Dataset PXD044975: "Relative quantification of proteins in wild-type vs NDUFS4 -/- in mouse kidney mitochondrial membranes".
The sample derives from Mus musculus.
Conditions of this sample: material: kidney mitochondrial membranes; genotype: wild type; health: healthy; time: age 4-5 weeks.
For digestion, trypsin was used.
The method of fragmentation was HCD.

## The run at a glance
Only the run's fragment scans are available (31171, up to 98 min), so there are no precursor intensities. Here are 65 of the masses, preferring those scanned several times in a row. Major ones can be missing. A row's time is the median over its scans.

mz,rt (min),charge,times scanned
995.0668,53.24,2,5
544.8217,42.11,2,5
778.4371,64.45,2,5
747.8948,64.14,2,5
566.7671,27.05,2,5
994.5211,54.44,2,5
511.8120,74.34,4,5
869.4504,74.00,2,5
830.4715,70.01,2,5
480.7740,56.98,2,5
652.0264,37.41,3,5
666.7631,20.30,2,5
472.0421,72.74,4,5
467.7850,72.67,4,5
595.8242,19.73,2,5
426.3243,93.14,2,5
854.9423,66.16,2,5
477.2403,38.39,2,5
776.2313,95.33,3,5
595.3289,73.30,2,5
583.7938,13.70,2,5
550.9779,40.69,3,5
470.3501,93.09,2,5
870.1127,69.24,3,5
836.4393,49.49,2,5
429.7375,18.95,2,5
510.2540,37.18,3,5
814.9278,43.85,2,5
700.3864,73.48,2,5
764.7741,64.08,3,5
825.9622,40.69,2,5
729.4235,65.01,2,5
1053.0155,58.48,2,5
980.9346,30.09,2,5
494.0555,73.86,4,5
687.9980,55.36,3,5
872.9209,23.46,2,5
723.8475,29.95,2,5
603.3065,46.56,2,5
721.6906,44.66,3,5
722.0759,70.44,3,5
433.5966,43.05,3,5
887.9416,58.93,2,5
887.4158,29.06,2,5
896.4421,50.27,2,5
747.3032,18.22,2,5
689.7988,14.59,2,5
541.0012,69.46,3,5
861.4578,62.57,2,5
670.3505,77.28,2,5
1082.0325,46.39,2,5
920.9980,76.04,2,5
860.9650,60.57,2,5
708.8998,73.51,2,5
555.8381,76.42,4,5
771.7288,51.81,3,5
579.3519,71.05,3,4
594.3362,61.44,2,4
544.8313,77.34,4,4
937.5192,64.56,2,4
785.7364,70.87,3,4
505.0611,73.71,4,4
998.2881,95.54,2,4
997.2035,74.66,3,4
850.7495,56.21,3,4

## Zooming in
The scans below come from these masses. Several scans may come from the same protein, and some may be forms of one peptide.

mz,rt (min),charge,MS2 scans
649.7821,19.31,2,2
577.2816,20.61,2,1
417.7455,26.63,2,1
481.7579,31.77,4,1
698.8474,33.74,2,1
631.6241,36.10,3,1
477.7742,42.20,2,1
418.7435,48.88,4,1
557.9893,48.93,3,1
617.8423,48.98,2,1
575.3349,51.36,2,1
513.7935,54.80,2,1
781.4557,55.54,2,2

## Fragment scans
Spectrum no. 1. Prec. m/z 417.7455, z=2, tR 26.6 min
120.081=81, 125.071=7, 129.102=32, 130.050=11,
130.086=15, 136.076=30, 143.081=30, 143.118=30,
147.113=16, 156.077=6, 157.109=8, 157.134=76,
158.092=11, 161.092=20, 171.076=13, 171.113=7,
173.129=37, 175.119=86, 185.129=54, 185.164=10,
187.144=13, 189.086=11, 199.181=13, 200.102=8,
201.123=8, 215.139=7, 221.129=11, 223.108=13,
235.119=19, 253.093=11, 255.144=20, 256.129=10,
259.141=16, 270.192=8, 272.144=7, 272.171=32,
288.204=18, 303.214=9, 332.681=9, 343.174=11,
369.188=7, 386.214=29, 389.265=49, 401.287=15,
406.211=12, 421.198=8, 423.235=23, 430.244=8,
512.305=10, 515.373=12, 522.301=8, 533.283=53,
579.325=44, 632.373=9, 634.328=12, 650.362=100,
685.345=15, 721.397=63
Peak identities:
ion	m/z
imm. F	120.081
AA internal	143.081
y1-H2O	157.109
a2	157.134
y1-NH3	158.092
y1	175.119
b2	185.129
AAG internal	200.102
y2-NH3	259.141
y3-NH3	406.211
y3	423.235
y4	522.301
y5	579.325
y6	650.362
y7	721.397
Best candidate: LAAGVFTR
Confidence: secure

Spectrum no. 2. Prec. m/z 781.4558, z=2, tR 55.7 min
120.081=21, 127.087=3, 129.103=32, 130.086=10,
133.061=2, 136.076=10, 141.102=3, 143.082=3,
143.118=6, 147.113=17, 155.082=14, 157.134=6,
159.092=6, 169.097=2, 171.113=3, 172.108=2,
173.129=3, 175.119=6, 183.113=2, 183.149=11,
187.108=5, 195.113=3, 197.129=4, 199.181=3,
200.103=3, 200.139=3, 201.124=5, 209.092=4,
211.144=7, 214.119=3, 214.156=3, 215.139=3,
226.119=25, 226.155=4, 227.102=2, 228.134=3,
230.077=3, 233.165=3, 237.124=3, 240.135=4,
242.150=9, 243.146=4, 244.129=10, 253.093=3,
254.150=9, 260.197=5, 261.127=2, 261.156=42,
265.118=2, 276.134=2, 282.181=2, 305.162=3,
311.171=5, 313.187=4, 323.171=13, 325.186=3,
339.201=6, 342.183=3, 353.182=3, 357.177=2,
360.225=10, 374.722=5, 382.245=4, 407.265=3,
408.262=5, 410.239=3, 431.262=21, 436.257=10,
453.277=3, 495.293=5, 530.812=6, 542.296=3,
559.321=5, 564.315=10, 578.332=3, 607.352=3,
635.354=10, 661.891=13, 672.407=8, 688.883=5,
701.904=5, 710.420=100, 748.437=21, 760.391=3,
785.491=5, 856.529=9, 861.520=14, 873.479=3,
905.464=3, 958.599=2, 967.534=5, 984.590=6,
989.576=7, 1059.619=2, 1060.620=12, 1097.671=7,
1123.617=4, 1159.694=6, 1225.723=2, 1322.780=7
Peak identities:
ion	m/z
y1-H2O	129.103
y1-NH3	130.086
b2	143.082
y1	147.113
b3	240.135
y2-H2O	243.146
y2-NH3	244.129
y2	261.156
LQA internal	313.187
PPQ internal	323.171
PQL internal	339.201
y3	360.225
y4	431.262
PPQL internal	436.257
y5-NH3	542.296
y5	559.321
PPQLQ internal	564.315
b6	578.332
PPQLQA internal	635.354
y12++	661.891
y6	672.407
y13-NH3++	701.904
y13++	710.420
y7	785.491
y8	856.529
b9-NH3	873.479
y9	984.590
y10	1097.671
y11	1225.723
y12	1322.780
Best candidate: AAPPQLQALLQAVNK
Confidence: secure

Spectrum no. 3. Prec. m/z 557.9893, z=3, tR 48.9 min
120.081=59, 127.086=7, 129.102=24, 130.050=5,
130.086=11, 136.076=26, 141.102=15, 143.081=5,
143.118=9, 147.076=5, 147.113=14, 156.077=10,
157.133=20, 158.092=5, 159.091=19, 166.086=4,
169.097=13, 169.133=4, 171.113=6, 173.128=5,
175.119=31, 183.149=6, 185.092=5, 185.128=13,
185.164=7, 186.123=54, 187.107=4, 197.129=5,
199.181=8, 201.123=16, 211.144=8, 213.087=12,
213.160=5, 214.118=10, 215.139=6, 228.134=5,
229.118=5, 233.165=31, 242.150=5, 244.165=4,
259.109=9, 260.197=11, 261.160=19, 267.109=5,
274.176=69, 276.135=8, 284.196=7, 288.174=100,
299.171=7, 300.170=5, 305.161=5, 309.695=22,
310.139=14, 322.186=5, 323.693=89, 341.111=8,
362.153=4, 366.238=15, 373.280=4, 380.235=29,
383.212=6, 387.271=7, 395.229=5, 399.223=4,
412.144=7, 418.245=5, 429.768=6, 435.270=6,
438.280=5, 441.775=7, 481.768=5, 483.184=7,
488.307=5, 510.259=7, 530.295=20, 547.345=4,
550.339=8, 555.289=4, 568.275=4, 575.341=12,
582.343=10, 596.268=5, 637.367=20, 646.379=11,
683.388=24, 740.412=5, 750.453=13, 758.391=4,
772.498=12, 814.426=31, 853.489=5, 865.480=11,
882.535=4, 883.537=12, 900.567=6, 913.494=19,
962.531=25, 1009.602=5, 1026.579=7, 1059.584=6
Peak identities:
ion	m/z
imm. F	120.081
b2-NH3++	127.086
y1-NH3	158.092
y1	175.119
ALV internal	284.196
b5++	288.174
y2-NH3	305.161
y2	322.186
b6++	323.693
b7++	380.235
y3-NH3	418.245
b8++	429.768
y3	435.270
b4	438.280
a5	547.345
b5	575.341
y4	582.343
b6	646.379
y5	683.388
b13-H2O++	740.412
y6	814.426
y7	913.494
y8	1026.579
Best candidate: IRAPHALVMTFLFR
Confidence: secure

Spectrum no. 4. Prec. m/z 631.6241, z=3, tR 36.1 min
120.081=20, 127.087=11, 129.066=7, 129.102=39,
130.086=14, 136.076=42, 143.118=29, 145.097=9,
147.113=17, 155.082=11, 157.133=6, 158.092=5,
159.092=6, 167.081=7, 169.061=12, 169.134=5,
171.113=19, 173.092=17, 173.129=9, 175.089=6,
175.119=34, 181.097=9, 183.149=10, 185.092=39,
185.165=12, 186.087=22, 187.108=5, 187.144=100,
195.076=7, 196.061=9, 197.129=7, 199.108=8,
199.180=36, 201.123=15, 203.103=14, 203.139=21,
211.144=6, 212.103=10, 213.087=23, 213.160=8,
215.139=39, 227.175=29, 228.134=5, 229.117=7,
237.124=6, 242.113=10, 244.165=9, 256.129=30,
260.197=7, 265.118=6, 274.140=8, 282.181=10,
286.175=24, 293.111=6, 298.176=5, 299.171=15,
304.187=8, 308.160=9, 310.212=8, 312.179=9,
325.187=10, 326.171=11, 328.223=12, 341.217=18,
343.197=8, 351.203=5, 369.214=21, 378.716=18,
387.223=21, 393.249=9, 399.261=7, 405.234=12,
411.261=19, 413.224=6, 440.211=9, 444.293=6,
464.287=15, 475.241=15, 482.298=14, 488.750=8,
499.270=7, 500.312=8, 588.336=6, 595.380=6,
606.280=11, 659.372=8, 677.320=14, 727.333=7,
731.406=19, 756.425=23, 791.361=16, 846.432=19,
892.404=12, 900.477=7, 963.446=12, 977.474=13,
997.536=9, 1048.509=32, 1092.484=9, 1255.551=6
Peak identities:
ion	m/z
imm. Y	136.076
y1-NH3	158.092
y1	175.119
a2	185.092
b2-H2O	195.076
b2	213.087
a3	298.176
b3-H2O	308.160
y2	312.179
PIN internal	325.187
b3	326.171
b4	440.211
y3	475.241
y4	606.280
y5	677.320
y12++	727.333
y6	791.361
y7	892.404
y8	963.446
y9	1092.484
y10	1255.551
Best candidate: DPINPTYEATNAMYHR
Confidence: secure

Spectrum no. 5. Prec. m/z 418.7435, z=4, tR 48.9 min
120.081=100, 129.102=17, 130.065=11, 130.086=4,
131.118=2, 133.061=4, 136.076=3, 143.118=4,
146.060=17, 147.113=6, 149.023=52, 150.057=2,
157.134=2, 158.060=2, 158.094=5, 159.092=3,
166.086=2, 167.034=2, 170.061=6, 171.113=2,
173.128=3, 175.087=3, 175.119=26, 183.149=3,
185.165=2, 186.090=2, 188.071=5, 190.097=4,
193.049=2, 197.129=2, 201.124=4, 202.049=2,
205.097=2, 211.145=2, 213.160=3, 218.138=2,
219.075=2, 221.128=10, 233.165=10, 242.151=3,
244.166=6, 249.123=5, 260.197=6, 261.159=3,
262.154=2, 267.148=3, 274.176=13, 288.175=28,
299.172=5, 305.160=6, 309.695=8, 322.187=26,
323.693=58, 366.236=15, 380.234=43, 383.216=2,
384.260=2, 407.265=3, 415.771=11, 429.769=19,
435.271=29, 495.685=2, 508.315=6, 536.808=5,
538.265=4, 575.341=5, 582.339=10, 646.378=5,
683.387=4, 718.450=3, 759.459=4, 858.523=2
The same neutral mass as scan 3, in a different charge state and at about the same time. Shared peaks include scan 3's b6++, b7++, b8++, y1, y2, y3, y4 and y5.
Peak identities:
ion	m/z
imm. F	120.081
y1-NH3	158.094
y1	175.119
LV-CO internal	185.165
LV internal	213.160
y3++	218.138
TF-CO internal	221.128
FL-CO internal	233.165
TF internal	249.123
FL internal	261.159
b5++	288.175
y2-NH3	305.160
y2	322.187
b6++	323.693
b7++	380.234
b8++	429.769
y3	435.271
b10-H2O++	536.808
b5	575.341
y4	582.339
b6	646.378
y5	683.387
b7	759.459
b8	858.523
Best candidate: IRAPHALVMTFLFR
Confidence: secure
Probable second peptide in the scan: FFKDPLTFLK, 3+, precursor 419.24. Ions: y1 147.113, y2 260.197, y3 407.265, y4 508.315, b4 538.265, y6 718.450

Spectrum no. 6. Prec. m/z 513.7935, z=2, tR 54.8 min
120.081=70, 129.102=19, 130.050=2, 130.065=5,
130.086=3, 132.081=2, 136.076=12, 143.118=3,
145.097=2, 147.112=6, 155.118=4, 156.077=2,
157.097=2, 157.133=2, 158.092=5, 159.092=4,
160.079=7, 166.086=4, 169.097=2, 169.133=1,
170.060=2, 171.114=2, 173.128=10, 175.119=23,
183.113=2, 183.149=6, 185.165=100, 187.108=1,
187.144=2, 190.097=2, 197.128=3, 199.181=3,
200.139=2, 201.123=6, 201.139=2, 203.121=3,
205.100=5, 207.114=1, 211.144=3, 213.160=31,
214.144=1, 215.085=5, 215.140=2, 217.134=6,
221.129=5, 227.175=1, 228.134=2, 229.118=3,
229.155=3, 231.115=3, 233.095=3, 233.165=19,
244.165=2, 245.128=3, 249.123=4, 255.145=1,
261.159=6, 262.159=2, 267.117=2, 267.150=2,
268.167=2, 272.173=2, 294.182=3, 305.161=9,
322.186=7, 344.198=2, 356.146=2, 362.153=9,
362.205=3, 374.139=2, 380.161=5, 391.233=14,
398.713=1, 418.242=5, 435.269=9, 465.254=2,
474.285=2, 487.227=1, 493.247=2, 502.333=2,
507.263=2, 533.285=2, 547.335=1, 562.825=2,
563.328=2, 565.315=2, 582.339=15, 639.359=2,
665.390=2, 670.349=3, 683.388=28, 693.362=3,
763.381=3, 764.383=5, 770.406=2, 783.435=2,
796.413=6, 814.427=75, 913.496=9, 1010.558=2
Compared with scan 5, the neutral mass is about 645.37 Da lighter. The peaks in common include that scan's y1, y2, y3, y4 and y5.
Peak identities:
ion	m/z
imm. F	120.081
y1-NH3	158.092
y1	175.119
a2	185.165
VM-CO internal	203.121
MT-CO internal	205.100
b2	213.160
MT-H2O internal	215.085
TF-CO internal	221.129
VM internal	231.115
MT internal	233.095
FL-CO internal	233.165
TF internal	249.123
FL internal	261.159
y2-NH3	305.161
y2	322.186
b3	344.198
MTF-H2O internal	362.153
TFL internal	362.205
MTF internal	380.161
y6-H2O++	398.713
y3-NH3	418.242
y3	435.269
MTFL internal	493.247
y4-NH3	565.315
y4	582.339
y5	683.388
y6-H2O	796.413
y6	814.427
y7	913.496
Best candidate: LVMTFLFR
Confidence: secure

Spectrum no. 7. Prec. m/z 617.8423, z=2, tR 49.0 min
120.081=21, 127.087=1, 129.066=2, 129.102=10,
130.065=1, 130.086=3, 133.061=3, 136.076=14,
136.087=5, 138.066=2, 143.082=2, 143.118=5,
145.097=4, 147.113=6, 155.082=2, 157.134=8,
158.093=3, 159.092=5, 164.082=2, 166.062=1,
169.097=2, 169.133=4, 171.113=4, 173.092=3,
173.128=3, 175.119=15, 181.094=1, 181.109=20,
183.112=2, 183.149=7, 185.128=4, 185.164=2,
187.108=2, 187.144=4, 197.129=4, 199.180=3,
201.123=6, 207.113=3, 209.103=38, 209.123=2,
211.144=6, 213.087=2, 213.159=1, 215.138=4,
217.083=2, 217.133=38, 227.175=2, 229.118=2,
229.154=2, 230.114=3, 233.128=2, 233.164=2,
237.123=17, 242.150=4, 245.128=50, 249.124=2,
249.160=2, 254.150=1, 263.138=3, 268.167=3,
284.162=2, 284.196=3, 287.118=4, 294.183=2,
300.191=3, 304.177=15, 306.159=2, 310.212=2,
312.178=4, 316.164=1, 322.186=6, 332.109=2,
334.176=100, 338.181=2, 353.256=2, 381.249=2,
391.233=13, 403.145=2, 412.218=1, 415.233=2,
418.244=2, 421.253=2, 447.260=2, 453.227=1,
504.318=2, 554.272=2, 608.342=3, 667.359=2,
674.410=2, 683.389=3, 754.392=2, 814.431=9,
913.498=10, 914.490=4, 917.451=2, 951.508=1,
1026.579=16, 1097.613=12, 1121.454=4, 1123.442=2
Compared with scan 6, this peptide measures about 208.10 Da heavier. Recurring here: that scan's y1, y5 and y6. Shifted by that mass: scan 6's b2 to 421.253 (b4 here).
Peak identities:
ion	m/z
imm. F	120.081
y1-NH3	158.093
y1	175.119
a2	181.109
b2	209.103
ALV internal	284.196
b3-H2O	304.177
b3	322.186
y3-NH3	418.244
b4	421.253
y5	683.389
y6	814.431
b8	913.498
y8	1026.579
y9	1097.613
Best candidate: HALVMTFLFR
Confidence: secure

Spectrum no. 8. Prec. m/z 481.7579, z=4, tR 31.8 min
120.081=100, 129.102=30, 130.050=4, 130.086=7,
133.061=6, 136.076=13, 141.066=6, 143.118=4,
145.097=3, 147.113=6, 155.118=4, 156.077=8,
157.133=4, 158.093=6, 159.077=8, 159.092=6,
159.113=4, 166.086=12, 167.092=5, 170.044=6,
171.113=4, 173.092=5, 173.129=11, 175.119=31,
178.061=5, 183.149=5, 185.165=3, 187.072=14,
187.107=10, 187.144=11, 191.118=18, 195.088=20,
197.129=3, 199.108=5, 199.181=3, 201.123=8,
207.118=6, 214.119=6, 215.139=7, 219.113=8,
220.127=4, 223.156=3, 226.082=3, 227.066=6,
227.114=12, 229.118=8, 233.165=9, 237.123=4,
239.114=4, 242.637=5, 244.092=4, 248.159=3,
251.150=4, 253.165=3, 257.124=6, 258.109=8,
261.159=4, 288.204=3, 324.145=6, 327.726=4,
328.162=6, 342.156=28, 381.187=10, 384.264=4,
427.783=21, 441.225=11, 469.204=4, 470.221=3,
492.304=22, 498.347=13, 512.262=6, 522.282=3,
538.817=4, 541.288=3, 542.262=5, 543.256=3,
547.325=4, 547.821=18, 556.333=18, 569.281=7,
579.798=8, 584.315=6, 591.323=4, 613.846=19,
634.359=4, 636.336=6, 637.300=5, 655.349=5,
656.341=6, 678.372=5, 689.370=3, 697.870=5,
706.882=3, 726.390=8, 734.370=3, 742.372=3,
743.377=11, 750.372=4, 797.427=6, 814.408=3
Peak identities:
ion	m/z
imm. F	120.081
VA-CO internal	143.118
y1-NH3	158.093
GE-CO internal	159.077
a2	167.092
VA internal	171.113
SI-CO internal	173.129
y1	175.119
GE internal	187.072
b2	195.088
SI internal	201.123
DQ internal	244.092
QE internal	258.109
y2	288.204
b3-H2O	324.145
y5++	327.726
b3	342.156
y6++	384.264
y7++	427.783
b4	441.225
y8++	492.304
b5	512.262
a6	541.288
y9-H2O++	547.325
y9-NH3++	547.821
y9++	556.333
b6	569.281
y10++	613.846
y11++	678.372
y12-H2O++	697.870
y12++	706.882
Best candidate: GHFVAGEDQESIRPLIR
Confidence: secure

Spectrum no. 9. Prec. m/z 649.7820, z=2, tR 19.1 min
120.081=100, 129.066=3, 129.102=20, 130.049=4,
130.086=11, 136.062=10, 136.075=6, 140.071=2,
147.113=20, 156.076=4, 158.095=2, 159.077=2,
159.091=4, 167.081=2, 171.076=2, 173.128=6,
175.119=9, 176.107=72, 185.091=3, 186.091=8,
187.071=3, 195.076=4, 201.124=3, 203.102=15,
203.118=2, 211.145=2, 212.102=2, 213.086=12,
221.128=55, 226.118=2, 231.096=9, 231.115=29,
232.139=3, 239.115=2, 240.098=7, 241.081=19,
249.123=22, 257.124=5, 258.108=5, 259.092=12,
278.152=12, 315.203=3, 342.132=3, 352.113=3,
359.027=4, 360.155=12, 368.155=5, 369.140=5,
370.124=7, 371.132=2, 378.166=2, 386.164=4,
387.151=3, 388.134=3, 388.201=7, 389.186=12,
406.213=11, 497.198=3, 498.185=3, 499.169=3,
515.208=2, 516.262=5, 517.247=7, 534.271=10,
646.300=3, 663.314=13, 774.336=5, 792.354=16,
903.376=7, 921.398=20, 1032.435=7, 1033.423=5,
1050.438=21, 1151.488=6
Peak identities:
ion	m/z
imm. F	120.081
y1-H2O	129.102
y1-NH3	130.086
y1	147.113
TE-CO internal	203.102
TE-H2O internal	213.086
a2	221.128
TE internal	231.096
b2-H2O	231.115
EQ-H2O internal	240.098
EE-H2O internal	241.081
b2	249.123
QQ internal	257.124
EQ internal	258.108
EE internal	259.092
y2	278.152
b3-H2O	360.155
EQQ-H2O internal	368.155
EEQ-H2O internal	369.140
EEE-H2O internal	370.124
b3	378.166
EQQ internal	386.164
EEQ internal	387.151
EEE internal	388.134
y3-H2O	388.201
y3-NH3	389.186
y3	406.213
EEQQ internal	515.208
y4-H2O	516.262
y4-NH3	517.247
y4	534.271
y5	663.314
y6-H2O	774.336
y6	792.354
y7	921.398
y8-H2O	1032.435
y8-NH3	1033.423
y8	1050.438
y9	1151.488
Best candidate: FTEEEEQQMK
Confidence: secure

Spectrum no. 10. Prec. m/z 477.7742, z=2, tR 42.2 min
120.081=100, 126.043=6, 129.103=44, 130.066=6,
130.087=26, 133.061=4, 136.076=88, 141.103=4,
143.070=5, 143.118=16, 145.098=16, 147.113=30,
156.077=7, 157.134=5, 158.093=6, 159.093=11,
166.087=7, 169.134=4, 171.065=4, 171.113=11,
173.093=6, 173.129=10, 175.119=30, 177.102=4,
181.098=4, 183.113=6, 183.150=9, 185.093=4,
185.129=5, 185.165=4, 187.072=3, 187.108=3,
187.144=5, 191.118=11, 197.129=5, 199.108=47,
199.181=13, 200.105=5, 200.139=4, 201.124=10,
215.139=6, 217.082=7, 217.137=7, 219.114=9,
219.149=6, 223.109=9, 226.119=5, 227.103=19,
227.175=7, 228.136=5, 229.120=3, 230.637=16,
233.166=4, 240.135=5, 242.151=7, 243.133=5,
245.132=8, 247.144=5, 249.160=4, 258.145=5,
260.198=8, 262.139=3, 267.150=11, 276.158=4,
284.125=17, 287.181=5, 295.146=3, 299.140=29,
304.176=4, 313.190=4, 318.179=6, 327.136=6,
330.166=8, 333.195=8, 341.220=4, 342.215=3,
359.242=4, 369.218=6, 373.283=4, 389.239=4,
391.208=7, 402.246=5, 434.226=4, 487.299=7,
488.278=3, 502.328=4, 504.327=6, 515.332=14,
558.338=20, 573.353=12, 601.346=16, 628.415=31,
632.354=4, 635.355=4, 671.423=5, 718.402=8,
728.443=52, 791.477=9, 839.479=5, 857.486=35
Peak identities:
ion	m/z
imm. Y	136.076
y1-NH3	158.093
y1	175.119
a2	299.140
b2	327.136
y3	402.246
y4	515.332
y5	628.415
y6	791.477
Best candidate: YYLLNIR
Confidence: probable

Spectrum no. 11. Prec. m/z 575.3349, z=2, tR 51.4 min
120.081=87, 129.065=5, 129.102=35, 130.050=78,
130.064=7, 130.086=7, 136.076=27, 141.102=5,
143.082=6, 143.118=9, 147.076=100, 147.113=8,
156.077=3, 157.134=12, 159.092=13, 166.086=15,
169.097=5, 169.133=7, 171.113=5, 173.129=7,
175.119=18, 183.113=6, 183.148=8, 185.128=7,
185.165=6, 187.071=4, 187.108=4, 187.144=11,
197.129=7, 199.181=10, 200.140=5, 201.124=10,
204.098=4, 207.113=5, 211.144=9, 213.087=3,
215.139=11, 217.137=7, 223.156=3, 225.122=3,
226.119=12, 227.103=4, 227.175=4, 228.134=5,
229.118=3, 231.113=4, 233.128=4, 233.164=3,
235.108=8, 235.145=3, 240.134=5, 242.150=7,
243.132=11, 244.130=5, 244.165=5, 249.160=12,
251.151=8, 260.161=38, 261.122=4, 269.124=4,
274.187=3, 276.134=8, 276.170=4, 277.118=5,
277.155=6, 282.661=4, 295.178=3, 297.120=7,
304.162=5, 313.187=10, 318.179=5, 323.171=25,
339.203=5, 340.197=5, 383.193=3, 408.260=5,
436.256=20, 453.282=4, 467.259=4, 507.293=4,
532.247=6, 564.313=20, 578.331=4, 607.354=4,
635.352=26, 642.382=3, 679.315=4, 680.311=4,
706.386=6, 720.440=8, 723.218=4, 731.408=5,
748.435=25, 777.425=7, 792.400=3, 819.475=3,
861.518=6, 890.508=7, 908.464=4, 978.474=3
Relative to scan 2, this peptide measures about 412.24 Da lighter. The peaks in common include scan 2's b2, b3 and b6. Shifted by that mass: that scan's y5 to 147.076 (y1 here), y6 to 260.161 (y2 here).
Peak identities:
ion	m/z
y1-H2O	129.065
y1-NH3	130.050
b2	143.082
y1	147.076
b3	240.134
y2-H2O	242.150
y2-NH3	243.132
y2	260.161
LQA internal	313.187
PPQ internal	323.171
PQL internal	339.203
PPQL internal	436.256
PQLQ internal	467.259
PPQLQ internal	564.313
b6	578.331
PPQLQA internal	635.352
b7	706.386
b8	777.425
b9	890.508
Best candidate: AAPPQLQALLQ
Confidence: secure

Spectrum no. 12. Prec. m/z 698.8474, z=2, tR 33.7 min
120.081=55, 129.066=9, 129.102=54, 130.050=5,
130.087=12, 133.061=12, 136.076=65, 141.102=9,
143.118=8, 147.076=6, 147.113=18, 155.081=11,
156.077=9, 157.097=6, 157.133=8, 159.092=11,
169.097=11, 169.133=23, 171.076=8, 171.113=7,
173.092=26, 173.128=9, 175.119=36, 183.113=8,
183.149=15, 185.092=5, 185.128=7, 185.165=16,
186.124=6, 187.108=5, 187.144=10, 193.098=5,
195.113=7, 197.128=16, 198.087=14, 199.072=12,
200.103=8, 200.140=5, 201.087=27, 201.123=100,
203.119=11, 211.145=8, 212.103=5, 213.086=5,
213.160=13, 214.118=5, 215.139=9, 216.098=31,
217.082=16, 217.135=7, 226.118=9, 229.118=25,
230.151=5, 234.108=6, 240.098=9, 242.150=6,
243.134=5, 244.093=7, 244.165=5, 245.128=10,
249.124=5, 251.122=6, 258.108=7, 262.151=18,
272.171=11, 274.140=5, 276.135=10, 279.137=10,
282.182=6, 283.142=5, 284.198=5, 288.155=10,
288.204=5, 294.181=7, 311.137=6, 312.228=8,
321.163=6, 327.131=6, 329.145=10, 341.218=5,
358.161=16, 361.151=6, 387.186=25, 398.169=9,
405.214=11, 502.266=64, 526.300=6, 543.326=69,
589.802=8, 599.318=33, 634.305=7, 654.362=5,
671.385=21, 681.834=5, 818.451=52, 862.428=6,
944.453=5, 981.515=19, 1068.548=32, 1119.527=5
Peak identities:
ion	m/z
imm. F	120.081
imm. Y	136.076
a2	173.092
y1	175.119
b2	201.087
y2-NH3	245.128
y2	262.151
PAI internal	282.182
b3-H2O	311.137
b3	329.145
b4-H2O	398.169
y5-NH3	526.300
y5	543.326
y10-H2O++	589.802
y6-NH3	654.362
y6	671.385
y7	818.451
y8	981.515
y9	1068.548
Best candidate: AEQSYFQPAISR
Confidence: secure

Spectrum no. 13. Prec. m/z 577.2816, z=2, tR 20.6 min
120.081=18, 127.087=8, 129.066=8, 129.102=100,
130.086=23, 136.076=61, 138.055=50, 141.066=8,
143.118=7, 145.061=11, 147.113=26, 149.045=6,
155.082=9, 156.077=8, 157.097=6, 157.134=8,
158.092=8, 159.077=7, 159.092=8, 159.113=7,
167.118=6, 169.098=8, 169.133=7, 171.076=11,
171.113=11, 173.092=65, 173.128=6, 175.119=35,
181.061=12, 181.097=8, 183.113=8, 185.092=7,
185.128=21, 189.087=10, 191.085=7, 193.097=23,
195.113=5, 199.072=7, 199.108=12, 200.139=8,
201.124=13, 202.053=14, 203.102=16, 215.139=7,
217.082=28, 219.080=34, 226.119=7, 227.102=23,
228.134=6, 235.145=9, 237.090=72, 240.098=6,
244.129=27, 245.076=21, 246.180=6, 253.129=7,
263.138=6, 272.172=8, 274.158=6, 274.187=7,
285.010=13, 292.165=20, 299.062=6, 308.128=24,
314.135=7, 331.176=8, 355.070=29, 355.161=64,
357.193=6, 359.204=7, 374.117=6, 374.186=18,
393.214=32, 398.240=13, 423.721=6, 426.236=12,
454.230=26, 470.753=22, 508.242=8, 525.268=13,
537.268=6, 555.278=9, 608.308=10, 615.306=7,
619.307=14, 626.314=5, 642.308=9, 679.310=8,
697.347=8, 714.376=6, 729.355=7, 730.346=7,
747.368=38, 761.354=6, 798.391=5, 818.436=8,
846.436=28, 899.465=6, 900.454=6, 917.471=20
Peak identities:
ion	m/z
imm. Y	136.076
y2-CH4SO	173.092
y2-H2O	219.080
y2	237.090
y3-CH4SO	244.129
b2-H2O	274.158
b2	292.165
y3	308.128
PEQ internal	355.161
b6++	374.186
b3	393.214
b7++	423.721
PEQV internal	454.230
PEQVA internal	525.268
b5	619.307
y7-CH4SO	697.347
b6-H2O	729.355
b6-NH3	730.346
b6	747.368
y7	761.354
a7	818.436
b7	846.436
b8-H2O	899.465
b8-NH3	900.454
b8	917.471
Best candidate: KYTPEQVAM[Oxidation]A
Confidence: secure

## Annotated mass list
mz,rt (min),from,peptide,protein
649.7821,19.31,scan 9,FTEEEEQQMK,Prodh
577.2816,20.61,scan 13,KYTPEQVAM[Oxidation]A,Aldob
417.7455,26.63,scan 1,LAAGVFTR,Aldh9a1
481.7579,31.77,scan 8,GHFVAGEDQESIRPLIR,Prodh
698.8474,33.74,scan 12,AEQSYFQPAISR,Prodh
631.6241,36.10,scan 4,DPINPTYEATNAMYHR,Prodh
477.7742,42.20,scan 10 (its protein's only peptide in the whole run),YYLLNIR,Wls (rests on one peptide)
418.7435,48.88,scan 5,IRAPHALVMTFLFR,Pxmp4
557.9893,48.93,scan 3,IRAPHALVMTFLFR,Pxmp4
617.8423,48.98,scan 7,HALVMTFLFR,Pxmp4
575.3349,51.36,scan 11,AAPPQLQALLQ,Pxmp4
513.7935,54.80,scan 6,LVMTFLFR,Pxmp4
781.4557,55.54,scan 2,AAPPQLQALLQAVNK,Pxmp4

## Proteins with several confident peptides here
- Scans 2, 3, 5, 6, 7 and 11: 5 peptides of Peroxisomal membrane protein 4 (Pxmp4, Q9JJW0). These scans cover residues 2-16 and 43-56 of its 212 residues.
- Scans 4, 8, 9 and 12: 4 peptides of Proline dehydrogenase 1, mitochondrial (Prodh, Q9WU79). These scans cover residues 114-130, 347-356, 380-391 and 460-475 of its 599 residues.